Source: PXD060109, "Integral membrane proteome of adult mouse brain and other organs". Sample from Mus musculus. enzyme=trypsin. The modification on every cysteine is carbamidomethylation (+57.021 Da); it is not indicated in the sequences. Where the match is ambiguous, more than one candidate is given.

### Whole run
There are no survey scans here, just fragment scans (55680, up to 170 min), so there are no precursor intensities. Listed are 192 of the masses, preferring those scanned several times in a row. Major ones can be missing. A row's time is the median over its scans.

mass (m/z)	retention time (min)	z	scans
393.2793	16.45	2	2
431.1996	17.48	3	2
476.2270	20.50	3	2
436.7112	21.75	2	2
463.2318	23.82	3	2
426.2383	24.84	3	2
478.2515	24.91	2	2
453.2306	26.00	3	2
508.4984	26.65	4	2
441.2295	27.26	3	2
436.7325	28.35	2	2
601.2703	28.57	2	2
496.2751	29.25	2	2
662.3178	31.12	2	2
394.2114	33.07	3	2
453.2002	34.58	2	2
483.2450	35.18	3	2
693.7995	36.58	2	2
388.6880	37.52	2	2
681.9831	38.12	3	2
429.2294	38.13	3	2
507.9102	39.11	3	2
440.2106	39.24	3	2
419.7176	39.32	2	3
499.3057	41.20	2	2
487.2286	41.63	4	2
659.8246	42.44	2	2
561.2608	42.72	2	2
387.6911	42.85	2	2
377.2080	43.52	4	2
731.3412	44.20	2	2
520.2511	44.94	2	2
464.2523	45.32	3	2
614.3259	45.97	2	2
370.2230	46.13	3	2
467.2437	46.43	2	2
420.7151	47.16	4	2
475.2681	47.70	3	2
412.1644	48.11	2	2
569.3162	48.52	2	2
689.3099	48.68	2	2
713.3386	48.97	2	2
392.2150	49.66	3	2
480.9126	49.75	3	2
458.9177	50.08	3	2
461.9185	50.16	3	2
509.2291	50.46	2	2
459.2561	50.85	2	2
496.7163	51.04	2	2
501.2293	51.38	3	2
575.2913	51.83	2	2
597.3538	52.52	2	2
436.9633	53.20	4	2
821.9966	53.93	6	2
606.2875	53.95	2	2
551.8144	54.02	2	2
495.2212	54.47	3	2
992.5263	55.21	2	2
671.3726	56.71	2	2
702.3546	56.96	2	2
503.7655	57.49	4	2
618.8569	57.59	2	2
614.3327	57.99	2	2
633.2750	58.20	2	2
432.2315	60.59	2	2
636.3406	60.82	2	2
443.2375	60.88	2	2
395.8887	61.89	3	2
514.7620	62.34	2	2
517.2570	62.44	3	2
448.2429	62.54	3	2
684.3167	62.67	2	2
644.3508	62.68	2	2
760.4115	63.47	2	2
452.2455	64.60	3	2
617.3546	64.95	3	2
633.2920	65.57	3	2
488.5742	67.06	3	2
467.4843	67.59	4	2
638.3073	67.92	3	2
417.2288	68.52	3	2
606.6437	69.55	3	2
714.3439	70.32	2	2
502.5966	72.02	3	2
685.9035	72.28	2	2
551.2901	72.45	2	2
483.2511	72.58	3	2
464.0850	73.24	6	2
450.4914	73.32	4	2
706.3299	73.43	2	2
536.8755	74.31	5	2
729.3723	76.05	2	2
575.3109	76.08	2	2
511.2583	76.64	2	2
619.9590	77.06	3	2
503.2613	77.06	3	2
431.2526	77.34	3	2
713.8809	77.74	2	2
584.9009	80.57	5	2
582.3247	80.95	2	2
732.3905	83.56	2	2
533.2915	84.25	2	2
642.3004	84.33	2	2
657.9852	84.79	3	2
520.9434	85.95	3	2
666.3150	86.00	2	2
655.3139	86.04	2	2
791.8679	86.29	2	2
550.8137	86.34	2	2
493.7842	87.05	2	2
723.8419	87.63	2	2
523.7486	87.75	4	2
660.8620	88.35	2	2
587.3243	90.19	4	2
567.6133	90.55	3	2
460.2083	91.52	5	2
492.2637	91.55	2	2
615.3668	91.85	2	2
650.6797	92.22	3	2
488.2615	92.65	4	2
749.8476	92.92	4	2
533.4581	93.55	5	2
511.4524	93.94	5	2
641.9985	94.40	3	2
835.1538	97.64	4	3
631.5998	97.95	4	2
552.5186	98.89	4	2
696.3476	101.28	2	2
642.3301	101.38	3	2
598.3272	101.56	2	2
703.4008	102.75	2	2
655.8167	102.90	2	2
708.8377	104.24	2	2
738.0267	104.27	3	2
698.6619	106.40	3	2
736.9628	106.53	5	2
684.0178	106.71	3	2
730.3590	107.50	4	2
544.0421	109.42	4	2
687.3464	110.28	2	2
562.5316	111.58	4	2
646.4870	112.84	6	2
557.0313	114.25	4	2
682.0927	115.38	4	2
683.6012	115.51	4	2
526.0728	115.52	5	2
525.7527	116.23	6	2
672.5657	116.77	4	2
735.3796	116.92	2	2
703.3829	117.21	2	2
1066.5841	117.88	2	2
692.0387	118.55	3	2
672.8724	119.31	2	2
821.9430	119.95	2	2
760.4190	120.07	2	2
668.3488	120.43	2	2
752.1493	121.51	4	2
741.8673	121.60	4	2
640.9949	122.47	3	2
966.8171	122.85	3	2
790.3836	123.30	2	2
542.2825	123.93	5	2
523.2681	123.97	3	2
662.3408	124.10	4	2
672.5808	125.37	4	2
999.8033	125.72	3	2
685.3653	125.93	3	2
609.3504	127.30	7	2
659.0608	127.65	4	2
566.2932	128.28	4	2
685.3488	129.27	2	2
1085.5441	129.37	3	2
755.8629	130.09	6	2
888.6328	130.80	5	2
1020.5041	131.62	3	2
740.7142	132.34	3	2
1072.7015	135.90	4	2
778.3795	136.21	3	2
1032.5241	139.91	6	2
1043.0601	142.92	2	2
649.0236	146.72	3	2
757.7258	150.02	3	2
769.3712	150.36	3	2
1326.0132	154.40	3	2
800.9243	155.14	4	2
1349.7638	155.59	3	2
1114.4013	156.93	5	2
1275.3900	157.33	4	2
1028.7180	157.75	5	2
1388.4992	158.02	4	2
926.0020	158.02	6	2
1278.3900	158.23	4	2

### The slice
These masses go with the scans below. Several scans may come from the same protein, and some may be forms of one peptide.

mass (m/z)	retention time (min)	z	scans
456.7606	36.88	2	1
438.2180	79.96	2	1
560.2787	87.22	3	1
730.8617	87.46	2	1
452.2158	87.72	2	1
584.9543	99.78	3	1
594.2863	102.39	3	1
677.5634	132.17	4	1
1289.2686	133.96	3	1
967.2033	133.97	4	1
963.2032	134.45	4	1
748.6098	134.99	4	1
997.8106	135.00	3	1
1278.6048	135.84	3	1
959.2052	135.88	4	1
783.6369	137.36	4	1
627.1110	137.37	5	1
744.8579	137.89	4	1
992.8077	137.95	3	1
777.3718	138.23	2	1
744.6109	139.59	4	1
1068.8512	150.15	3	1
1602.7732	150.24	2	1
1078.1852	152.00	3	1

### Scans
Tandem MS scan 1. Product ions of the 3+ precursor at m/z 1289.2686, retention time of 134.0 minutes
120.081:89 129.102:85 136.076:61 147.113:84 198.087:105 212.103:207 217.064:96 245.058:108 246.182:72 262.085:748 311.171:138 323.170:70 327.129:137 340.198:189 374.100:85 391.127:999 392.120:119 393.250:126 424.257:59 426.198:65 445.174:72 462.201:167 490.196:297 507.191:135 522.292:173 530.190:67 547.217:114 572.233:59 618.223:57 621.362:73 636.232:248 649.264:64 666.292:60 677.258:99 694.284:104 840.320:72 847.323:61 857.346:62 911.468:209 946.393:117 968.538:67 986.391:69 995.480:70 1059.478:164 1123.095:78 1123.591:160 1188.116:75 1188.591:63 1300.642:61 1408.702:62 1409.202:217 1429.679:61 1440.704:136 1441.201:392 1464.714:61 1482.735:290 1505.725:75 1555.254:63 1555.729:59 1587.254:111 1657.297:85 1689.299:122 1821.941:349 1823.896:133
Peaks accounted for: y1 (147.113), y2 (246.182), y3 (393.250), y4 (522.292), y5 (621.362), y12 (1482.735), y15 (1821.941), y15++ (911.468), y19++ (1123.095), y24++ (1440.704), b2 (262.085), b3 (391.127), b4 (490.196), b5 (547.217), b6 (694.284), b7 (857.346), b8 (986.391), y1-H2O (129.102), y12-H2O (1464.714), y24-CH4SO++ (1408.702), b2-CH4SO (198.087), b2-NH3 (245.058), b3-CH4SO (327.129), b3-NH3 (374.100), b4-CH4SO (426.198), b5-NH3 (530.190), b6-NH3 (677.258), b7-NH3 (840.320), a4 (462.201), a6 (666.292), int(PN) (212.103), int(PNV) (311.171), int(PNK) (340.198), int(PNVI) (424.257), int(PFM(+15.99)D) (507.191), int(PFM(+15.99)DE) (636.232), immonium F (120.081), immonium Y (136.076), y19++ iso1 (1123.591), y24++ iso1 (1441.201)
Assignment: M(+15.99)NEVGFYEPFM(+15.99)DEPNVIPNKPYTEEELVEFVK (confidence 90%)
From: Calsequestrin-2 (Casq2, O09161)

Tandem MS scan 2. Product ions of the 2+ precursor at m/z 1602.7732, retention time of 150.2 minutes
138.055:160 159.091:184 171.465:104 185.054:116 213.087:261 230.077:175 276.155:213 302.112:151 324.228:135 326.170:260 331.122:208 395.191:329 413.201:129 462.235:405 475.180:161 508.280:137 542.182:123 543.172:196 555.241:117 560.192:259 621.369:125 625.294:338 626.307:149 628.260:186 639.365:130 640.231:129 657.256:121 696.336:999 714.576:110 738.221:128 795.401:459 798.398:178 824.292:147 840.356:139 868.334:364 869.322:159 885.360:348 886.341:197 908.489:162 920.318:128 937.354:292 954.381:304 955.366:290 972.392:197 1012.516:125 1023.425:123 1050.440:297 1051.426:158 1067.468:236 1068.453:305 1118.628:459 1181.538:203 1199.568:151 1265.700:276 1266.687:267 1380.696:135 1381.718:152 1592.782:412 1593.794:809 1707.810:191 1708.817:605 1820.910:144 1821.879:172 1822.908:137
Peaks accounted for: y2 (276.155), y3 (462.235), y4 (625.294), y5 (696.336), y6 (795.401), y7 (908.489), y9 (1118.628), y10 (1265.700), y11 (1380.696), y13 (1592.782), y14 (1707.810), y15 (1820.910), b2 (230.077), b3 (331.122), b5 (560.192), b6 (657.256), b8 (885.360), b9 (972.392), b5-H2O (542.182), b5-NH3 (543.172), b6-NH3 (640.231), b8-NH3 (868.334), b9-H2O (954.381), b9-NH3 (955.366), b10-H2O (1067.468), b10-NH3 (1068.453), b11-NH3 (1181.538), p-H2O++ (1593.794), int(PD) (213.087), int(PLL) (324.228), int(PDL) (326.170), int(PDLS) (413.201), int(PDDF) (475.180), immonium W (159.091)
Assignment: DNTDNPDLSILWIDPDDFPLLVAYWEK (confidence 99%)
From: Calsequestrin-2 (Casq2, O09161)

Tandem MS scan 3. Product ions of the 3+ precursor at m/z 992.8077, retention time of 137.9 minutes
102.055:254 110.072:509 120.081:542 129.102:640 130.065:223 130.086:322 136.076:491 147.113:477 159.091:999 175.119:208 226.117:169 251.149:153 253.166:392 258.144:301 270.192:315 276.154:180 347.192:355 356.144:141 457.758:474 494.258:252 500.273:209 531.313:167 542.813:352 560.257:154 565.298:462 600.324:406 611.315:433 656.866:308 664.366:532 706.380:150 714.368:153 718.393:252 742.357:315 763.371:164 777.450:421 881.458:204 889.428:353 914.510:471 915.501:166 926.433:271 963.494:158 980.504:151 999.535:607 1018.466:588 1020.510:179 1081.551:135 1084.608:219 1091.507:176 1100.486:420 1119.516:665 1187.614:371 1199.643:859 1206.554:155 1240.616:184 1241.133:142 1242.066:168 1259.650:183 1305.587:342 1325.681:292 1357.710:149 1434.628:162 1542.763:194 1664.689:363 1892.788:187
Peaks accounted for: y1 (147.113), y2 (276.154), y3 (347.192), y4 (494.258), y5 (565.298), y6 (664.366), y7 (777.450), y8 (914.510), y8++ (457.758), y10 (1084.608), y10++ (542.813), y11 (1199.643), y11++ (600.324), y12++ (656.866), y14 (1542.763), b2 (270.192), b5 (611.315), b6 (742.357), b7 (889.428), b8 (1018.466), b9 (1119.516), b9++ (560.257), b10 (1305.587), b11 (1434.628), b13 (1664.689), b15 (1892.788), b18++ (1100.486), b20++ (1206.554), b21++ (1242.066), y1-H2O (129.102), y1-NH3 (130.086), y2-H2O (258.144), y14-NH3++ (763.371), b2-NH3 (253.166), b3-H2O++ (175.119), int(IH) (251.149), immonium E (102.055), immonium H (110.072), immonium F (120.081), immonium W (159.091)
Assignment: LRPEDMFETWEDDLN(+0.98)GIHIVAFAEK (confidence 99%)
From: Calsequestrin-2 (Casq2, O09161)

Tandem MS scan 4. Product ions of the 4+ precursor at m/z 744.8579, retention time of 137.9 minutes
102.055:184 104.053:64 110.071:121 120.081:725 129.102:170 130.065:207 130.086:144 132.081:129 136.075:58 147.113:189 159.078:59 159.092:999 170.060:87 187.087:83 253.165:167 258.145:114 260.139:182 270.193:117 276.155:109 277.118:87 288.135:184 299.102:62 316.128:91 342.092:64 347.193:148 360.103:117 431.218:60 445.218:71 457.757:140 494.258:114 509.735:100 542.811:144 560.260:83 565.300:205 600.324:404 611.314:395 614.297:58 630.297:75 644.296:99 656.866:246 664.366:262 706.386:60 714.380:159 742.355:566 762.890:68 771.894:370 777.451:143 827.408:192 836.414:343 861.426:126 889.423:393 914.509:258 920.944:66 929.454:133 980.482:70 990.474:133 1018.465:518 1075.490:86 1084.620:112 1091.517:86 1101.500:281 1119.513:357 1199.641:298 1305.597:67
Same neutral mass as scan 3, in a different charge state and at about the same time. The peaks in common include scan 3's y7, y8, y8++, y10, y10++, y11, y11++ and y12++.
Peaks accounted for: y1 (147.113), y2 (276.155), y3 (347.193), y4 (494.258), y5 (565.300), y6 (664.366), y7 (777.451), y8 (914.509), y8++ (457.757), y10 (1084.620), y10++ (542.811), y11 (1199.641), y11++ (600.324), y12++ (656.866), y13++ (714.380), y14++ (771.894), y15++ (836.414), y16++ (929.454), b2 (270.193), b5 (611.314), b6 (742.355), b7 (889.423), b7++ (445.218), b8 (1018.465), b8++ (509.735), b9 (1119.513), b9++ (560.260), b10 (1305.597), y1-H2O (129.102), y1-NH3 (130.086), y2-H2O (258.145), y14-H2O++ (762.890), y15-H2O++ (827.408), y16-NH3++ (920.944), b2-NH3 (253.165), b9-H2O (1101.500), b10-H2O++ (644.296), a7 (861.426), a8 (990.474), a9 (1091.517), int(TW-CO) (260.139), int(FE) (277.118), int(TW) (288.135), int(WE) (316.128), int(EDD-H2O) (342.092), int(EDD) (360.103), immonium E (102.055), immonium M (104.053), immonium H (110.071), immonium F (120.081), immonium W (159.092)
Assignment: LRPEDMFETWEDDLN(+0.98)GIHIVAFAEK (confidence 99%)
From: Calsequestrin-2 (Casq2, O09161)

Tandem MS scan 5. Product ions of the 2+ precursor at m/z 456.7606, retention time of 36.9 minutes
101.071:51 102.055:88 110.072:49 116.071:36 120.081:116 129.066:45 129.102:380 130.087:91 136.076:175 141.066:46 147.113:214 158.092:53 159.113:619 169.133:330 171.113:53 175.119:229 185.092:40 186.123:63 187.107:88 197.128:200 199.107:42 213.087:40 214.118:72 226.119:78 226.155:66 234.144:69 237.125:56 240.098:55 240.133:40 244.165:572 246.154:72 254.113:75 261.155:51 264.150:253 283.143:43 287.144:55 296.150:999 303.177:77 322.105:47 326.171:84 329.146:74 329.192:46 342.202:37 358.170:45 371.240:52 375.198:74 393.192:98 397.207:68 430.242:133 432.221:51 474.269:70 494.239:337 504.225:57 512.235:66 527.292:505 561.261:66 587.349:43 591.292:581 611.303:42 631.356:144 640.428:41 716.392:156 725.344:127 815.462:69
Peaks accounted for: y1 (147.113), y2 (261.155), y3 (375.198), y4 (474.269), y5 (587.349), y6 (716.392), y7 (815.462), b2 (197.128), b3 (326.171), y1-H2O (129.102), y1-NH3 (130.087), y3-NH3 (358.170), a2 (169.133), immonium E (102.055)
Assignment: PVEIVNNK (confidence 99%)
From: Calsequestrin-2 (Casq2, O09161)

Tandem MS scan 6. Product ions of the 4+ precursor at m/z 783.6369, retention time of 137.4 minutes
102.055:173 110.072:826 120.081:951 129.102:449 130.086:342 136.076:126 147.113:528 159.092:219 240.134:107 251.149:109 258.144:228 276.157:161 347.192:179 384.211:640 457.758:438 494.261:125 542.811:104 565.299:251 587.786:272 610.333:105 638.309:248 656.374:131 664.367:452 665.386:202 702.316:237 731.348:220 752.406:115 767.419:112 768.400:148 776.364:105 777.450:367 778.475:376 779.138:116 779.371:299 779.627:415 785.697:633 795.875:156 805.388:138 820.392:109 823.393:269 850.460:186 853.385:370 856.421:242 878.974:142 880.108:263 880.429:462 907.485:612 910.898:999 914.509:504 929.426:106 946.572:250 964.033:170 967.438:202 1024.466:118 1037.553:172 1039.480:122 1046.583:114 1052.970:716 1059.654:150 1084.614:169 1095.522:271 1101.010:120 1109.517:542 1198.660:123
Relative to scan 4, this peptide measures about 155.12 Da heavier. Shared peaks include that scan's y4, y5, y6, y7, y8, y8++, y10 and y10++.
Peaks accounted for: y1 (147.113), y2 (276.157), y3 (347.192), y4 (494.261), y5 (565.299), y6 (664.367), y7 (777.450), y8 (914.509), y8++ (457.758), y10 (1084.614), y10++ (542.811), y11 (1198.660), y12++ (656.374), b6 (767.419), b6++ (384.211), b9++ (587.786), b10++ (638.309), b11++ (731.348), b12++ (795.875), b13++ (853.385), b14++ (910.898), b15++ (967.438), b16++ (1024.466), b17++ (1052.970), b17+++ (702.316), b18++ (1109.517), b19+++ (785.697), b20+++ (823.393), b21+++ (856.421), y1-H2O (129.102), y1-NH3 (130.086), y2-H2O (258.144), b18-NH3++ (1101.010), p-H2O++++ (779.138), int(IH) (251.149), immonium E (102.055), immonium H (110.072), immonium F (120.081), immonium W (159.092)
Assignment: RLRPEDMFETWEDDLNGIHIVAFAEK (confidence 99%)
From: Calsequestrin-2 (Casq2, O09161)

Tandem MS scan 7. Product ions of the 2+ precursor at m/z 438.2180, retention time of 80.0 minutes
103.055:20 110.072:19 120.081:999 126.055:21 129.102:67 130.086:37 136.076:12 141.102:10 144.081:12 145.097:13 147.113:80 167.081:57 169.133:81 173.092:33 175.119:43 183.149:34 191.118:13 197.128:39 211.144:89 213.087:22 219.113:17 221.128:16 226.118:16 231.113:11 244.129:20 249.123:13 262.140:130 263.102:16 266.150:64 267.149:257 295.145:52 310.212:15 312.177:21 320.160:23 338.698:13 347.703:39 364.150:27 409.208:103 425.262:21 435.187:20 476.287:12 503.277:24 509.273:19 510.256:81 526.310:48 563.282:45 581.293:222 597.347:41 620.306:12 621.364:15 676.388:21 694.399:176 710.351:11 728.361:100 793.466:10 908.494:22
Peaks accounted for: y1 (147.113), y2 (262.140), y3 (409.208), y4 (510.256), y5 (581.293), y6 (728.361), b2 (295.145), y1-H2O (129.102), y1-NH3 (130.086), y2-H2O (244.129), y5-H2O (563.282), y6-H2O (710.351), a2 (267.149), int(AT-CO) (145.097), int(AT) (173.092), int(FA-CO) (191.118), int(FA) (219.113), int(TF-CO) (221.128), int(TF-H2O) (231.113), int(TF) (249.123), int(FD) (263.102), int(FAT) (320.160), int(TFD) (364.150), int(ATFD) (435.187), immonium F (120.081)
Assignment: FFATFDK (confidence 99%)
From: Calsequestrin-2 (Casq2, O09161)

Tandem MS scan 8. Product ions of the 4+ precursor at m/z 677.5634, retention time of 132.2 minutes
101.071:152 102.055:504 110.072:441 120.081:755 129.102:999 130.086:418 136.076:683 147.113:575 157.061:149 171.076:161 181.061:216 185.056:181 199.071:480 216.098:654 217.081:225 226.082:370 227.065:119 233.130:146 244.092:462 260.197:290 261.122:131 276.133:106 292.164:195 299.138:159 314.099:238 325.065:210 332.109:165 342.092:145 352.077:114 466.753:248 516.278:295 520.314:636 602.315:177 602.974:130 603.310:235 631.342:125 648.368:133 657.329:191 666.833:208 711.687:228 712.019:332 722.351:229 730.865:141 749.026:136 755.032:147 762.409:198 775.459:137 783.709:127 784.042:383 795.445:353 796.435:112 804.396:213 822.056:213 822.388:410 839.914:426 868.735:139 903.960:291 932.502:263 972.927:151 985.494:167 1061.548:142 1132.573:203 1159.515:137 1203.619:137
Peaks accounted for: y1 (147.113), y2 (260.197), y4 (520.314), y5 (648.368), y6 (795.445), y7 (932.502), y7++ (466.753), y8 (1061.548), y9 (1132.573), y10 (1203.619), y10++ (602.315), y11++ (666.833), y12++ (730.865), y13++ (804.396), y14++ (839.914), y15++ (903.960), y15+++ (602.974), y16++ (985.494), y16+++ (657.329), y17+++ (711.687), y19+++ (783.709), y20+++ (822.056), b2 (244.092), y1-H2O (129.102), y1-NH3 (130.086), y5-NH3 (631.342), y12-NH3++ (722.351), b2-H2O (226.082), b2-NH3 (227.065), b3-NH3 (342.092), a2 (216.098), int(SE-H2O) (199.071), int(SE) (217.081), int(PY-CO) (233.130), int(PY) (261.122), int(FQ) (276.133), int(YK) (292.164), int(EDS-H2O) (314.099), int(EDS) (332.109), immonium Q (101.071), immonium E (102.055), immonium H (110.072), immonium F (120.081), immonium Y (136.076), y15+++ iso1 (603.310), y17+++ iso1 (712.019), y20+++ iso1 (822.388)
Assignment: NEDSEYYKAFQEAAEHFQPYIK (confidence 99%)
From: Calsequestrin-2 (Casq2, O09161)

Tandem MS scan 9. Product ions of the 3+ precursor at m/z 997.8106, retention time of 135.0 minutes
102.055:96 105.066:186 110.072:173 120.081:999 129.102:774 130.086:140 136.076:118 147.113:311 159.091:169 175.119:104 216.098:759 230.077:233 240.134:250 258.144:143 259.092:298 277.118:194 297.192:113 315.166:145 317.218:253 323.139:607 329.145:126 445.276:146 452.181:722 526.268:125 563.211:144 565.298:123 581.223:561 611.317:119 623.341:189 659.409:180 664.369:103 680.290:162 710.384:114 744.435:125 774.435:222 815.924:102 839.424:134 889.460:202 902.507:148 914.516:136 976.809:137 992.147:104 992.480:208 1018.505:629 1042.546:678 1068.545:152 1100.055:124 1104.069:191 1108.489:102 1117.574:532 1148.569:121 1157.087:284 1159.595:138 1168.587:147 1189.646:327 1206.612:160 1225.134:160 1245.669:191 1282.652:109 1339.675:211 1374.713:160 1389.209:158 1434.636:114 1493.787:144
Against scan 4, the neutral mass is about 15.01 Da heavier. Recurring here: that scan's b5, y1, y5, y6 and y8.
Peaks accounted for: y1 (147.113), y5 (565.298), y6 (664.369), y8 (914.516), b5 (611.317), y1-H2O (129.102), y1-NH3 (130.086), y2-H2O (258.144), b3-H2O++ (175.119), b4-NH3++ (240.134), p-NH3+++ (992.147), immonium E (102.055), immonium H (110.072), immonium F (120.081), immonium W (159.091), p-NH3+++ iso1 (992.480)
Assignment: LRPEDM(+15.99)FETWEDDLNGIHIVAFAEK (confidence 60%)
From: Calsequestrin-2 (Casq2, O09161), if the peptide is right

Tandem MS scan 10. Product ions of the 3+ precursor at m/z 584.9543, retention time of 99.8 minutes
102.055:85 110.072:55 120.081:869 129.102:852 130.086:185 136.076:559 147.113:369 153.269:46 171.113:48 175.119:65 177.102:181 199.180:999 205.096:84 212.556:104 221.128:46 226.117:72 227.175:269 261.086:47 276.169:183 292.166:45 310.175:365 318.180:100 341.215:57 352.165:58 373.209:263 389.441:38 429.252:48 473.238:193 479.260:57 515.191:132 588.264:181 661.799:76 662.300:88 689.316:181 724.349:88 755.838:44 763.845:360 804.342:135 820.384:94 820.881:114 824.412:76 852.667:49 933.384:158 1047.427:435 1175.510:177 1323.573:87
Peaks accounted for: y1 (147.113), y2 (310.175), y3 (473.238), y5 (689.316), y6 (804.342), y7 (933.384), y8 (1047.427), y9 (1175.510), y9++ (588.264), y10++ (661.799), y12++ (763.845), y13++ (820.384), b2 (227.175), y1-H2O (129.102), y1-NH3 (130.086), y2-H2O (292.166), a2 (199.180), int(LG) (171.113), int(GF-CO) (177.102), int(GF) (205.096), int(FK) (276.169), int(LGF) (318.180), int(GFF) (352.165), immonium E (102.055), immonium F (120.081), immonium Y (136.076), y10++ iso1 (662.300), y13++ iso1 (820.881)
Assignment: LLGFFKNEDSEYYK (confidence 99%)
From: Calsequestrin-2 (Casq2, O09161)

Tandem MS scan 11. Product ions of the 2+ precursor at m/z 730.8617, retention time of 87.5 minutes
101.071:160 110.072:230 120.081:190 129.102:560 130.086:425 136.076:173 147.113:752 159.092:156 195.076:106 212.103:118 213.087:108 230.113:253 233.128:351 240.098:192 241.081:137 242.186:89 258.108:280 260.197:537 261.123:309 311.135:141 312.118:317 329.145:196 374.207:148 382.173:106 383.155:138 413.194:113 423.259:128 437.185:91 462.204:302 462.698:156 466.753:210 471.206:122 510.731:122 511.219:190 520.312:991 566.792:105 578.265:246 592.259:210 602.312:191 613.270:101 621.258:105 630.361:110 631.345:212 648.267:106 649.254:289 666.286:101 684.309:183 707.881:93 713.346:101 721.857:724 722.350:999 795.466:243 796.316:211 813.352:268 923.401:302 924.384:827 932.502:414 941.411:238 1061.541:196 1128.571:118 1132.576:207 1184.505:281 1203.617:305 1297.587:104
Against scan 8, this peptide measures about 1246.52 Da lighter. Shared peaks include that scan's y2, y4, y7, y7++, y8, y9, y10 and y10++.
Peaks accounted for: y1 (147.113), y2 (260.197), y3 (423.259), y4 (520.312), y7 (932.502), y7++ (466.753), y8 (1061.541), y9 (1132.576), y9++ (566.792), y10 (1203.617), y10++ (602.312), b2 (258.108), b3 (329.145), b6 (666.286), b7 (813.352), b8 (941.411), b8++ (471.206), y1-H2O (129.102), y1-NH3 (130.086), y2-H2O (242.186), y5-NH3 (631.345), b2-H2O (240.098), b2-NH3 (241.081), b3-H2O (311.135), b3-NH3 (312.118), b4-H2O (382.173), b4-NH3 (383.155), b5-H2O (511.219), b6-H2O (648.267), b6-NH3 (649.254), b8-H2O (923.401), b8-NH3 (924.384), b8-H2O++ (462.204), b8-NH3++ (462.698), b9-H2O++ (510.731), b10-NH3 (1184.505), b10-H2O++ (592.259), b11-NH3 (1297.587), a1 (101.071), a2 (230.113), p-H2O++ (721.857), p-NH3++ (722.350), int(PY-CO) (233.128), int(PY) (261.123), int(PYI) (374.207), int(HFQ) (413.194), immonium H (110.072), immonium F (120.081), immonium Y (136.076)
Assignment: QEAAEHFQPYIK (confidence 99%)
From: Calsequestrin-2 (Casq2, O09161)

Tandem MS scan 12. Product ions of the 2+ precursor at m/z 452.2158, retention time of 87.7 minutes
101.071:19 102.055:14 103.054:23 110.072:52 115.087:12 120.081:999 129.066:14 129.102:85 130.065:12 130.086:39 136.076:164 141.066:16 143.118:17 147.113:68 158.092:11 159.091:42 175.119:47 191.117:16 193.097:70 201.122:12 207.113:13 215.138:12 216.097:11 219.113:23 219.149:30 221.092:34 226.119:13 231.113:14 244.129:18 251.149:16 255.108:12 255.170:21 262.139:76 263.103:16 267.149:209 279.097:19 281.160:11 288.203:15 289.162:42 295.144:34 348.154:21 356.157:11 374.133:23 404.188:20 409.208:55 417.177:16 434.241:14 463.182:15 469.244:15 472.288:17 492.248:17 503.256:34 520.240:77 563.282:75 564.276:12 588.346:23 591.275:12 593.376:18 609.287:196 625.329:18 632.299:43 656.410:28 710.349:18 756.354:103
Against scan 7, the neutral mass is about 28.00 Da heavier. The peaks in common include that scan's b2, y1, y2 and y3. Moved by the same mass: that scan's y5 to 609.287, y6 to 756.354.
Peaks accounted for: y1 (147.113), y2 (262.139), y3 (409.208), y5 (609.287), y6 (756.354), b2 (295.144), y1-H2O (129.102), y1-NH3 (130.086), y2-H2O (244.129), y4-H2O (520.240), y5-H2O (591.275), a2 (267.149), int(FA-CO) (191.117), int(FA) (219.113), int(FD) (263.103), int(FAT(+27.99)) (348.154), int(AT(+27.99)FD) (463.182), immonium F (120.081)
Assignment: FFAT(+27.99)FDK (confidence 90%)
From: Calsequestrin-2 (Casq2, O09161)

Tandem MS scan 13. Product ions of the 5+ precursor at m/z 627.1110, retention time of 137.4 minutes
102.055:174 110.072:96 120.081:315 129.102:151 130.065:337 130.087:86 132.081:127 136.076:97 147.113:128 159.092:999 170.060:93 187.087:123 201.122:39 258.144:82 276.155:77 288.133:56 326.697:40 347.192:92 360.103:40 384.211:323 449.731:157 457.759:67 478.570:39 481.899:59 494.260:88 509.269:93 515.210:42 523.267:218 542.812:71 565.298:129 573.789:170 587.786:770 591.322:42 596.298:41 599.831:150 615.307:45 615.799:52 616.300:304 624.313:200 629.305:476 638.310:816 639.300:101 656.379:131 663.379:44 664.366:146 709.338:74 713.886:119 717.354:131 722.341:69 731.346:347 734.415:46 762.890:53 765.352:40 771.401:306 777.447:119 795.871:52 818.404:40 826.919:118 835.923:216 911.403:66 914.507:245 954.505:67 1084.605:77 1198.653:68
Same neutral mass as scan 6, at another charge and at about the same time. Recurring here: scan 6's y6, y7, y8, y8++, y10, y10++, y11 and y12++.
Peaks accounted for: y1 (147.113), y2 (276.155), y3 (347.192), y4 (494.260), y5 (565.298), y6 (664.366), y7 (777.447), y8 (914.507), y8++ (457.759), y10 (1084.605), y10++ (542.812), y11 (1198.653), y11++ (599.831), y12++ (656.379), y13++ (713.886), y14++ (771.401), y15++ (835.923), b5++ (326.697), b6++ (384.211), b7++ (449.731), b8++ (523.267), b9++ (587.786), b10++ (638.310), b11++ (731.346), b12++ (795.871), y1-H2O (129.102), y1-NH3 (130.087), y2-H2O (258.144), y11-NH3++ (591.322), y14-NH3++ (762.890), y15-H2O++ (826.919), b10-H2O++ (629.305), b11-H2O++ (722.341), int(TW) (288.133), int(EDD) (360.103), immonium E (102.055), immonium H (110.072), immonium F (120.081), immonium W (159.092)
Assignment: RLRPEDMFETWEDDLNGIHIVAFAEK (confidence 99%)
From: Calsequestrin-2 (Casq2, O09161)

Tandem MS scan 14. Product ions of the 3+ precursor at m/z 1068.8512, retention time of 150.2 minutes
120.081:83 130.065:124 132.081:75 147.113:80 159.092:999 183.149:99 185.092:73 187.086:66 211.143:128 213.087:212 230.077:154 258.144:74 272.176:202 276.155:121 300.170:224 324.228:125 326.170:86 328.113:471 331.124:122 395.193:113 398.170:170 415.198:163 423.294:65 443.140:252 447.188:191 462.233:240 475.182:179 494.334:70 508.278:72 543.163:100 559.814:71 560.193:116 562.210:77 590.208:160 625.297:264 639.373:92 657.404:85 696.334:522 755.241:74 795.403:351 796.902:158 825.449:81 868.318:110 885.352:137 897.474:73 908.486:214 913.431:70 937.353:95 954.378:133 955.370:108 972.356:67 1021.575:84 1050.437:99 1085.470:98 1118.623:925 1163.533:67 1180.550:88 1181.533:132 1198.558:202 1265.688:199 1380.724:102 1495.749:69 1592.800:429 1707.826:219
The same neutral mass as scan 2, at another charge and at about the same time. Recurring here: that scan's y5, y6, y7, y9, y10, y11, y13 and y14.
Peaks accounted for: y1 (147.113), y2 (276.155), y3 (462.233), y4 (625.297), y5 (696.334), y6 (795.403), y7 (908.486), y8 (1021.575), y9 (1118.623), y9++ (559.814), y10 (1265.688), y11 (1380.724), y12 (1495.749), y13 (1592.800), y13++ (796.902), y14 (1707.826), b2 (230.077), b3 (331.124), b5 (560.193), b8 (885.352), b10 (1085.470), b11 (1198.558), y2-H2O (258.144), b5-NH3 (543.163), b7-NH3 (755.241), b9-H2O (954.378), b9-NH3 (955.370), b11-H2O (1180.550), b11-NH3 (1181.533), int(PL-CO) (183.149), int(PD-CO) (185.092), int(PL) (211.143), int(PD) (213.087), int(LW-CO) (272.176), int(LW) (300.170), int(PLL) (324.228), int(PDL) (326.170), int(DPD) (328.113), int(WID) (415.198), int(PLLV) (423.294), int(DPDD) (443.140), int(PDDF) (475.182), int(PLLVA) (494.334), int(PDLSIL) (639.373), immonium F (120.081), immonium W (159.092)
Assignment: DNTDNPDLSILWIDPDDFPLLVAYWEK (confidence 99%)
From: Calsequestrin-2 (Casq2, O09161)

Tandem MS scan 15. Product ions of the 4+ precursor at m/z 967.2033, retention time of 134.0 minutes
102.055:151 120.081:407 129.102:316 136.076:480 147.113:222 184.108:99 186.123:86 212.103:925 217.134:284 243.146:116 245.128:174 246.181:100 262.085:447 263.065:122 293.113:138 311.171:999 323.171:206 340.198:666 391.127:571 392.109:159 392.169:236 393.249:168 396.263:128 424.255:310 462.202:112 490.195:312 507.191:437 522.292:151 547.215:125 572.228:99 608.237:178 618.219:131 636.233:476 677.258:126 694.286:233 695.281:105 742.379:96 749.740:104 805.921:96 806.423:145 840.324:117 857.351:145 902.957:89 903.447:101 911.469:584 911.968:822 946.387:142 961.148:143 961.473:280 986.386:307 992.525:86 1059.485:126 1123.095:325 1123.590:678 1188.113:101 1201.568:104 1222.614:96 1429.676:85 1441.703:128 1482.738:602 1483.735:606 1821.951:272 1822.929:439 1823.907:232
Same neutral mass as scan 1, at another charge and at about the same time. The peaks in common include scan 1's y1, y2, y3, y4, y12, y15, y15++ and y19++.
Peaks accounted for: y1 (147.113), y2 (246.181), y3 (393.249), y4 (522.292), y8 (992.525), y10 (1222.614), y12 (1482.738), y13++ (805.921), y15 (1821.951), y15++ (911.469), y19++ (1123.095), b2 (262.085), b3 (391.127), b4 (490.195), b5 (547.215), b6 (694.286), b7 (857.351), b8 (986.386), y1-H2O (129.102), y15-NH3++ (902.957), b6-NH3 (677.258), b7-NH3 (840.324), a4 (462.202), int(PNV) (311.171), int(PNK) (340.198), int(M(+15.99)DE) (392.109), int(PNVI) (424.255), int(PFM(+15.99)D) (507.191), int(PFM(+15.99)DE) (636.233), immonium E (102.055), immonium F (120.081), immonium Y (136.076), y13++ iso1 (806.423), y15++ iso1 (911.968), y19++ iso1 (1123.590), y12 iso1 (1483.735)
Assignment: M(+15.99)NEVGFYEPFM(+15.99)DEPNVIPNKPYTEEELVEFVK (confidence 99%)
From: Calsequestrin-2 (Casq2, O09161)

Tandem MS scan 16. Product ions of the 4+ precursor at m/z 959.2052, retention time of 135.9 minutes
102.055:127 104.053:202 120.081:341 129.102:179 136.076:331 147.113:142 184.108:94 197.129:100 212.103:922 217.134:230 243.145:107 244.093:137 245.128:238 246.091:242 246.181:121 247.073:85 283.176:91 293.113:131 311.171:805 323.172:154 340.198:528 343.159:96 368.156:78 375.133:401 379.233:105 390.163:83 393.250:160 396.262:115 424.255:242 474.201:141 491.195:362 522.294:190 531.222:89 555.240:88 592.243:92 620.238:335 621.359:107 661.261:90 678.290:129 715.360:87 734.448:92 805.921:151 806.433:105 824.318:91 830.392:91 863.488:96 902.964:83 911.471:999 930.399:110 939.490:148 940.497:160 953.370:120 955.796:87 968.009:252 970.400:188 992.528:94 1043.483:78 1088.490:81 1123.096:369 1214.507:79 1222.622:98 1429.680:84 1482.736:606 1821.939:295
Against scan 1, this peptide measures about 31.99 Da lighter. Recurring here: that scan's y2, y3, y4, y5, y12, y15, y15++ and y19++.
Peaks accounted for: y1 (147.113), y2 (246.181), y3 (393.250), y3++ (197.129), y4 (522.294), y5 (621.359), y6 (734.448), y7 (863.488), y8 (992.528), y10 (1222.622), y12 (1482.736), y13++ (805.921), y15 (1821.939), y15++ (911.471), y16++ (968.009), y19++ (1123.096), b2 (246.091), b3 (375.133), b4 (474.201), b5 (531.222), b6 (678.290), b8 (970.400), b10 (1214.507), y1-H2O (129.102), y15-NH3++ (902.964), b6-NH3 (661.261), b7-NH3 (824.318), b8-NH3 (953.370), int(PN-CO) (184.108), int(PN) (212.103), int(PF-CO) (217.134), int(NK) (243.145), int(NE) (244.093), int(PF) (245.128), int(MD) (247.073), int(YE) (293.113), int(PNV) (311.171), int(PNK) (340.198), int(NEV) (343.159), int(YEP) (390.163), int(PNVI) (424.255), int(PFMD) (491.195), int(PFMDE) (620.238), immonium E (102.055), immonium M (104.053), immonium F (120.081), immonium Y (136.076)
Assignment: MNEVGFYEPFMDEPNVIPNKPYTEEELVEFVK (confidence 99%)
From: Calsequestrin-2 (Casq2, O09161)

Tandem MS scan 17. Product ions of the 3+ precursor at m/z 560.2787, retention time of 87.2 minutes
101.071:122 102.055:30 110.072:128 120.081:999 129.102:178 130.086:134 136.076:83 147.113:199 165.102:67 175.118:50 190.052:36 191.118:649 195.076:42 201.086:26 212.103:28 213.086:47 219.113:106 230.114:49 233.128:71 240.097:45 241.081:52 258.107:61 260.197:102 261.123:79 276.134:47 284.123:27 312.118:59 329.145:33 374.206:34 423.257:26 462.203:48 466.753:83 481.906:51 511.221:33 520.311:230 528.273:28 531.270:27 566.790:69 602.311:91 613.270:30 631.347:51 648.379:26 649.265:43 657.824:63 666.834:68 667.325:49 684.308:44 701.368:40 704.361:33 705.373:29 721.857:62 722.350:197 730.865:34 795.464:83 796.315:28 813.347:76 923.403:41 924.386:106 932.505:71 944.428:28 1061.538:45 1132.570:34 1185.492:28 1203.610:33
Compared with scan 11, the neutral mass is about 218.11 Da heavier. Shared peaks include that scan's y4, y7, y7++, y8, y9, y9++, y10 and y10++.
Peaks accounted for: y1 (147.113), y2 (260.197), y3 (423.257), y4 (520.311), y5 (648.379), y7 (932.505), y7++ (466.753), y8 (1061.538), y8++ (531.270), y9 (1132.570), y9++ (566.790), y10 (1203.610), y10++ (602.311), y11++ (666.834), y12++ (730.865), b2 (219.113), y1-H2O (129.102), y1-NH3 (130.086), y5-NH3 (631.347), y11-H2O++ (657.824), y12-H2O++ (721.857), y12-NH3++ (722.350), a2 (191.118), int(EA) (201.086), int(QE-CO) (230.114), int(PY-CO) (233.128), int(QE-H2O) (240.097), int(QE) (258.107), int(PY) (261.123), int(FQ) (276.134), int(QEA) (329.145), int(PYI) (374.206), immonium Q (101.071), immonium E (102.055), immonium H (110.072), immonium F (120.081), immonium Y (136.076)
Assignment: AFQEAAEHFQPYIK (confidence 99%)
From: Calsequestrin-2 (Casq2, O09161)

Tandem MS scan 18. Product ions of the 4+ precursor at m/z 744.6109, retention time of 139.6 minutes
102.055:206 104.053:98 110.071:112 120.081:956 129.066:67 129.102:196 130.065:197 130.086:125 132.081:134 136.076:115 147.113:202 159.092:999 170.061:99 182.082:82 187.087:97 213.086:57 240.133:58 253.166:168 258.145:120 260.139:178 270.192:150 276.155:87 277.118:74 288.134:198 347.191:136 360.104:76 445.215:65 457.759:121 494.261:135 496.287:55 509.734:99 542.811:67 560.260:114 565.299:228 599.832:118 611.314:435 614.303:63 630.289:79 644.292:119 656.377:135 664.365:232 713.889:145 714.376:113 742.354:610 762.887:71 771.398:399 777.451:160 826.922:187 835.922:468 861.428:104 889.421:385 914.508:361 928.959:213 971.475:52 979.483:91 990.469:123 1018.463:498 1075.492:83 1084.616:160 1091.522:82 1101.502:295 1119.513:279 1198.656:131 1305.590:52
Compared with scan 3, the neutral mass is about 0.99 Da lighter. Shared peaks include scan 3's y4, y5, y6, y7, y8, y8++, y10 and y10++. Shifted by that mass, divided by the ion's charge: that scan's y11 to 1198.656, y11++ to 599.832, y12++ to 656.377.
Peaks accounted for: y1 (147.113), y2 (276.155), y3 (347.191), y4 (494.261), y5 (565.299), y6 (664.365), y7 (777.451), y8 (914.508), y8++ (457.759), y10 (1084.616), y10++ (542.811), y11 (1198.656), y11++ (599.832), y12++ (656.377), y13++ (713.889), y14++ (771.398), y15++ (835.922), y16++ (928.959), y17++ (979.483), b2 (270.192), b4 (496.287), b5 (611.314), b6 (742.354), b7 (889.421), b7++ (445.215), b8 (1018.463), b8++ (509.734), b9 (1119.513), b9++ (560.260), b10 (1305.590), y1-H2O (129.102), y1-NH3 (130.086), y2-H2O (258.145), y14-NH3++ (762.887), y15-H2O++ (826.922), b2-NH3 (253.166), b4-NH3++ (240.133), b9-H2O (1101.502), b10-H2O++ (644.292), a7 (861.428), a8 (990.469), a9 (1091.522), int(TW-CO) (260.139), int(FE) (277.118), int(TW) (288.134), int(EDD) (360.104), immonium E (102.055), immonium M (104.053), immonium H (110.071), immonium F (120.081), immonium W (159.092)
Assignment: LRPEDMFETWEDDLNGIHIVAFAEK (confidence 99%)
From: Calsequestrin-2 (Casq2, O09161)

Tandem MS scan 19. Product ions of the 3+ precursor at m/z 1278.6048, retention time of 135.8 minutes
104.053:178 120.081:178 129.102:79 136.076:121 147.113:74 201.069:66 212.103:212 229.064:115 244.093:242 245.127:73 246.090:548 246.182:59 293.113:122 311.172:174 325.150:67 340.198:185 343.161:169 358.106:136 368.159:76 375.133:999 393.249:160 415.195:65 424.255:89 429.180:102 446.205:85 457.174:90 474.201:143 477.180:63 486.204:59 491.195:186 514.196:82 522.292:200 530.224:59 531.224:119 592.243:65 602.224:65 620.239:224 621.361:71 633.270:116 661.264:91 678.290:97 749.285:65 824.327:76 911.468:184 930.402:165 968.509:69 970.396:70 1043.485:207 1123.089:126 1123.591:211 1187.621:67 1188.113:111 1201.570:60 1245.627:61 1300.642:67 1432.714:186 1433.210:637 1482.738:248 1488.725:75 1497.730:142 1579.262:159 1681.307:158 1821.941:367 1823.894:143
Same neutral mass as scan 16, at another charge and at about the same time. The peaks in common include that scan's y2, y3, y4, y5, y12, y15, y15++ and y19++.
Peaks accounted for: y1 (147.113), y2 (246.182), y3 (393.249), y4 (522.292), y5 (621.361), y12 (1482.738), y15 (1821.941), y15++ (911.468), y19++ (1123.089), y20++ (1187.621), y24++ (1432.714), b2 (246.090), b3 (375.133), b4 (474.201), b5 (531.224), b6 (678.290), b8 (970.396), y1-H2O (129.102), y25-NH3++ (1488.725), b2-NH3 (229.064), b3-NH3 (358.106), b4-NH3 (457.174), b5-NH3 (514.196), b6-NH3 (661.264), b7-NH3 (824.327), a4 (446.205), int(PN) (212.103), int(NE) (244.093), int(PF) (245.127), int(YE) (293.113), int(PNV) (311.172), int(NEV-H2O) (325.150), int(PNK) (340.198), int(NEV) (343.161), int(GFY) (368.159), int(PNVI) (424.255), int(PFMD) (491.195), int(PFMDE) (620.239), immonium M (104.053), immonium F (120.081), immonium Y (136.076), y19++ iso1 (1123.591), y20++ iso1 (1188.113)
Assignment: MNEVGFYEPFMDEPNVIPNKPYTEEELVEFVK (confidence 90%)
From: Calsequestrin-2 (Casq2, O09161)

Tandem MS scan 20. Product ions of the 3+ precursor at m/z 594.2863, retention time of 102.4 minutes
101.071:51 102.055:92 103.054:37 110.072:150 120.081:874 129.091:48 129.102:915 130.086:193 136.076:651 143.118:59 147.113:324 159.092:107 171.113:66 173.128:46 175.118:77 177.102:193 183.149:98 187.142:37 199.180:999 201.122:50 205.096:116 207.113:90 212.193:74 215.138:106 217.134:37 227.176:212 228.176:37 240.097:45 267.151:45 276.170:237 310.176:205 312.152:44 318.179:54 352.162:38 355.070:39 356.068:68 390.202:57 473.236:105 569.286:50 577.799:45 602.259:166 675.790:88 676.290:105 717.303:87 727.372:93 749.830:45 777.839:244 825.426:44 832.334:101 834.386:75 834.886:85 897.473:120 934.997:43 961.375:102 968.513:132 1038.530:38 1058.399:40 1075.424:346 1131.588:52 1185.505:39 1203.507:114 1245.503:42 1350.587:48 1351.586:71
Relative to scan 10, the neutral mass is about 28.00 Da heavier. Recurring here: that scan's b2, y1, y2 and y3. Shifted by that mass: that scan's y5 to 717.303, y6 to 832.334, y7 to 961.375, y8 to 1075.424, y9 to 1203.507.
Peaks accounted for: y1 (147.113), y2 (310.176), y3 (473.236), y5 (717.303), y6 (832.334), y7 (961.375), y8 (1075.424), y9 (1203.507), y9++ (602.259), y10 (1350.587), y10++ (675.790), y12++ (777.839), y13++ (834.386), b2 (227.176), y1-H2O (129.102), y1-NH3 (130.086), y8-NH3 (1058.399), y9-H2O (1185.505), a2 (199.180), int(LG-CO) (143.118), int(LG) (171.113), int(GF-CO) (177.102), int(GF) (205.096), int(FK) (276.170), int(LGF) (318.179), int(GFF) (352.162), immonium E (102.055), immonium F (120.081), immonium Y (136.076), y10++ iso1 (676.290), y13++ iso1 (834.886), y10 iso1 (1351.586)
Assignment: LLGFFKNEDS(+27.99)EYYK (confidence 90%)
From: Calsequestrin-2 (Casq2, O09161)

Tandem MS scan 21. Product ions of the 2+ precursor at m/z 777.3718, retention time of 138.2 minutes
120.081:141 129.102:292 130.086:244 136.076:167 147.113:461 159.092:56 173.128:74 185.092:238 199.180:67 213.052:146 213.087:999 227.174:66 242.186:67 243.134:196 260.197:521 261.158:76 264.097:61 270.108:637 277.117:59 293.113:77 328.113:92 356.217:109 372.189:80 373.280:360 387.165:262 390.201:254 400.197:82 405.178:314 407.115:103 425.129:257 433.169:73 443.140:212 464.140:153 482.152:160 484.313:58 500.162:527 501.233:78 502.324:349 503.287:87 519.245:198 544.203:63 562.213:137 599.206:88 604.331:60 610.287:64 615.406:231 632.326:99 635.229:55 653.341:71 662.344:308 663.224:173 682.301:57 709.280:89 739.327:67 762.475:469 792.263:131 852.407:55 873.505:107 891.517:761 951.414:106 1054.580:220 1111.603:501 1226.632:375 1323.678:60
Peaks accounted for: y1 (147.113), y2 (260.197), y3 (373.280), y4 (502.324), y5 (615.406), y6 (762.475), y7 (891.517), y8 (1054.580), y9 (1111.603), y10 (1226.632), y11 (1323.678), y11++ (662.344), b3 (328.113), b4 (443.140), b5 (500.162), b6 (663.224), b7 (792.263), y1-H2O (129.102), y1-NH3 (130.086), y2-H2O (242.186), y4-H2O (484.313), y7-H2O (873.505), y11-H2O++ (653.341), b2-H2O (213.052), b4-H2O (425.129), b5-H2O (482.152), a6 (635.229), int(DP-CO) (185.092), int(IL-CO) (199.180), int(DP) (213.087), int(IL) (227.174), int(LE) (243.134), int(FL) (261.158), int(PDG) (270.108), int(EF) (277.117), int(YE) (293.113), int(LEI) (356.217), int(EFL-H2O) (372.189), int(EFL) (390.201), int(PDGY) (433.169), int(FLEI) (503.287), int(EFLE) (519.245), int(PDGYE) (562.213), int(PDGYEF) (709.280), immonium F (120.081), immonium Y (136.076)
Assignment: (+27.99)-SDPDGYEFLEILK (confidence 90%)
From: Calsequestrin-2 (Casq2, O09161)

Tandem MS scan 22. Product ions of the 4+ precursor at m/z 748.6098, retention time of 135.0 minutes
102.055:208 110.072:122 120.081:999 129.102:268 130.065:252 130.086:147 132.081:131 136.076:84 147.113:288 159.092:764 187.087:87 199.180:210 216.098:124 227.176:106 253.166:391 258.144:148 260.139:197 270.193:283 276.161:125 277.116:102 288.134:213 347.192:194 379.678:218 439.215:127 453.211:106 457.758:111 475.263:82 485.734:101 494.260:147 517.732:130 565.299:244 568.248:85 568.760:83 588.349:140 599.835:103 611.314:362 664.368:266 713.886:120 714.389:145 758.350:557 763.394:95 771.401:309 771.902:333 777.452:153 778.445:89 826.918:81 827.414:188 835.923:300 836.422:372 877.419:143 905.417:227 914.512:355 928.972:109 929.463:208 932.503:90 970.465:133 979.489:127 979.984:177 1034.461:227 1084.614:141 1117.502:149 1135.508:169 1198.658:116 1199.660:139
Compared with scan 18, the neutral mass is about 16.00 Da heavier. Shared peaks include scan 18's y8++, y10, y11, y11++, y13++, y14++, y15++ and y17++. Moved by the same mass, divided by the ion's charge: scan 18's b6 to 758.350, b7 to 905.417, b7++ to 453.211, b8 to 1034.461, b8++ to 517.732.
Peaks accounted for: y1 (147.113), y3 (347.192), y4 (494.260), y5 (565.299), y6 (664.368), y7 (777.452), y8 (914.512), y8++ (457.758), y10 (1084.614), y11 (1198.658), y11++ (599.835), y13++ (713.886), y14++ (771.401), y15++ (835.923), y17++ (979.489), b2 (270.193), b5 (611.314), b6 (758.350), b6++ (379.678), b7 (905.417), b7++ (453.211), b8 (1034.461), b8++ (517.732), b9 (1135.508), y1-H2O (129.102), y1-NH3 (130.086), y2-H2O (258.144), y15-H2O++ (826.918), y15-NH3++ (827.414), b2-NH3 (253.166), b8-CH4SO (970.465), b9-H2O (1117.502), a7 (877.419), int(TW-CO) (260.139), int(FE) (277.116), int(TW) (288.134), immonium E (102.055), immonium H (110.072), immonium F (120.081), immonium W (159.092), y13++ iso1 (714.389), y14++ iso1 (771.902), y15++ iso1 (836.422), y17++ iso1 (979.984), y11 iso1 (1199.660)
Assignment: LRPEDM(+15.99)FETWEDDLNGIHIVAFAEK (confidence 99%)
From: Calsequestrin-2 (Casq2, O09161)

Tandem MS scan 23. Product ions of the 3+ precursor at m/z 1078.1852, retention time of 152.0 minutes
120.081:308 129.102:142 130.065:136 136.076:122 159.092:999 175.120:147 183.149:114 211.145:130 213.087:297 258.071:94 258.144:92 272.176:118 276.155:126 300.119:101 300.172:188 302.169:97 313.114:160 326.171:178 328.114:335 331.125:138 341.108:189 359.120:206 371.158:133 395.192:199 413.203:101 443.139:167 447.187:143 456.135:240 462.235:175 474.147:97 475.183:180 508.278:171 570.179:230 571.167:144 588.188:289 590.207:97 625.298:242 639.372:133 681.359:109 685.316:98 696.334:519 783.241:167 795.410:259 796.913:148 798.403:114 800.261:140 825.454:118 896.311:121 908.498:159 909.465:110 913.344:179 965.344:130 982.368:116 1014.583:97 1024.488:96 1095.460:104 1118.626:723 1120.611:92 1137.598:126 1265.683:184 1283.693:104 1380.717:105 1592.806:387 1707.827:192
Against scan 2, the neutral mass is about 28.00 Da heavier. Recurring here: scan 2's y5, y6, y7, y9, y10, y11, y13 and y14. Shifted by that mass: scan 2's b2 to 258.071, b3 to 359.120, b5 to 588.188, b8 to 913.344.
Peaks accounted for: y2 (276.155), y3 (462.235), y4 (625.298), y5 (696.334), y6 (795.410), y7 (908.498), y9 (1118.626), y10 (1265.683), y11 (1380.717), y13 (1592.806), y13++ (796.913), y14 (1707.827), b2 (258.071), b3 (359.120), b4 (474.147), b5 (588.188), b7 (800.261), b8 (913.344), y1-H2O (129.102), y2-H2O (258.144), b3-H2O (341.108), b4-H2O (456.135), b5-H2O (570.179), b5-NH3 (571.167), b7-NH3 (783.241), b9-H2O (982.368), b10-H2O (1095.460), a3 (331.125), int(PL-CO) (183.149), int(PL) (211.145), int(PD) (213.087), int(LW-CO) (272.176), int(LW) (300.172), int(PDL) (326.171), int(DPD) (328.114), int(PDLS) (413.203), int(DPDD) (443.139), int(PDDF) (475.183), int(PDLSIL) (639.372), int(PDDFPL) (685.316), immonium F (120.081), immonium Y (136.076), immonium W (159.092)
Assignment: (+27.99)-DNTDNPDLSILWIDPDDFPLLVAYWEK (confidence 85%)
From: Calsequestrin-2 (Casq2, O09161)

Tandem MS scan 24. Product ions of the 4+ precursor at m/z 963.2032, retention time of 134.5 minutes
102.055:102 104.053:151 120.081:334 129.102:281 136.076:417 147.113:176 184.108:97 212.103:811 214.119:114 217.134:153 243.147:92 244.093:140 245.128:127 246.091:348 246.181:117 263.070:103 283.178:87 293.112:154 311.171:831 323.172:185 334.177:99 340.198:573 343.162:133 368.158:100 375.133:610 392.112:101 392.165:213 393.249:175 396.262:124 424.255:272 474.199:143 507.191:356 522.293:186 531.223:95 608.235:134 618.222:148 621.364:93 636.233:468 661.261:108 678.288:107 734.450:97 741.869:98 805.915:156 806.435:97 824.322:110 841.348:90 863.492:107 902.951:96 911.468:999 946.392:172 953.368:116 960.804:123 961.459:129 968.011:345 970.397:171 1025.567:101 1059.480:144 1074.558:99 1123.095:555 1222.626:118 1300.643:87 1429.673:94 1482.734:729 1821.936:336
Relative to scan 1, this peptide measures about 16.00 Da lighter. The peaks in common include that scan's y2, y3, y4, y5, y12, y15, y15++ and y19++. Moved by the same mass: that scan's b2 to 246.091, b3 to 375.133, b4 to 474.199, b5 to 531.223, b6 to 678.288.
Peaks accounted for: y1 (147.113), y2 (246.181), y3 (393.249), y4 (522.293), y5 (621.364), y6 (734.450), y7 (863.492), y10 (1222.626), y12 (1482.734), y12++ (741.869), y13++ (805.915), y15 (1821.936), y15++ (911.468), y16++ (968.011), y18++ (1074.558), y19++ (1123.095), y24+++ (960.804), b2 (246.091), b3 (375.133), b4 (474.199), b5 (531.223), b6 (678.288), b7 (841.348), b8 (970.397), y1-H2O (129.102), y15-NH3++ (902.951), b6-NH3 (661.261), b7-NH3 (824.322), b8-NH3 (953.368), int(PN-CO) (184.108), int(PN) (212.103), int(NV) (214.119), int(PF-CO) (217.134), int(NK) (243.147), int(NE) (244.093), int(PF) (245.128), int(M(+15.99)D) (263.070), int(YE) (293.112), int(PNV) (311.171), int(PNK) (340.198), int(NEV) (343.162), int(GFY) (368.158), int(M(+15.99)DE) (392.112), int(PFM(+15.99)) (392.165), int(PNVI) (424.255), int(PFM(+15.99)D) (507.191), int(PFM(+15.99)DE) (636.233), immonium E (102.055), immonium M (104.053), immonium F (120.081), immonium Y (136.076)
Assignment: MNEVGFYEPFM(+15.99)DEPNVIPNKPYTEEELVEFVK (confidence 99%)
From: Calsequestrin-2 (Casq2, O09161)

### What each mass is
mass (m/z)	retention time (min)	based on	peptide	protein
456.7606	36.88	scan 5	PVEIVNNK	Casq2
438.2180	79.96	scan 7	FFATFDK	Casq2
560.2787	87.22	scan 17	AFQEAAEHFQPYIK	Casq2
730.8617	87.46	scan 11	QEAAEHFQPYIK	Casq2
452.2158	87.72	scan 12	FFAT(+27.99)FDK	Casq2
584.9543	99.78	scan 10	LLGFFKNEDSEYYK	Casq2
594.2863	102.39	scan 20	LLGFFKNEDS(+27.99)EYYK	Casq2
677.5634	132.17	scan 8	NEDSEYYKAFQEAAEHFQPYIK	Casq2
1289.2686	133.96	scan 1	M(+15.99)NEVGFYEPFM(+15.99)DEPNVIPNKPYTEEELVEFVK	Casq2
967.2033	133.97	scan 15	M(+15.99)NEVGFYEPFM(+15.99)DEPNVIPNKPYTEEELVEFVK	Casq2
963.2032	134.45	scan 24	MNEVGFYEPFM(+15.99)DEPNVIPNKPYTEEELVEFVK	Casq2
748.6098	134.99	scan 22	LRPEDM(+15.99)FETWEDDLNGIHIVAFAEK	Casq2
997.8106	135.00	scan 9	LRPEDM(+15.99)FETWEDDLNGIHIVAFAEK (uncertain)	Casq2, if the peptide is right
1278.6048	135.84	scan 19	MNEVGFYEPFMDEPNVIPNKPYTEEELVEFVK	Casq2
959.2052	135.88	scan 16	MNEVGFYEPFMDEPNVIPNKPYTEEELVEFVK	Casq2
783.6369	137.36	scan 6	RLRPEDMFETWEDDLNGIHIVAFAEK	Casq2
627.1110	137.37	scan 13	RLRPEDMFETWEDDLNGIHIVAFAEK	Casq2
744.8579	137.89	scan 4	LRPEDMFETWEDDLN(+0.98)GIHIVAFAEK	Casq2
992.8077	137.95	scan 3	LRPEDMFETWEDDLN(+0.98)GIHIVAFAEK	Casq2
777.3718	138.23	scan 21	(+27.99)-SDPDGYEFLEILK	Casq2
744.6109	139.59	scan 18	LRPEDMFETWEDDLNGIHIVAFAEK	Casq2
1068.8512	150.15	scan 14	DNTDNPDLSILWIDPDDFPLLVAYWEK	Casq2
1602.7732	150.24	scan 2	DNTDNPDLSILWIDPDDFPLLVAYWEK	Casq2
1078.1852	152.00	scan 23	(+27.99)-DNTDNPDLSILWIDPDDFPLLVAYWEK	Casq2

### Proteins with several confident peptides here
- Scans 1, 2, 3, 4, 5, 6, 7, 8, 10, 11, 12, 13, 14, 15, 16, 17, 18, 19, 20, 21, 22, 23 and 24: 11 peptides of Calsequestrin-2 (Casq2, O09161). These scans cover residues 145-152, 167-201, 211-242, 251-289 and 294-320 of its 415 residues. Scan 9 may belong here too.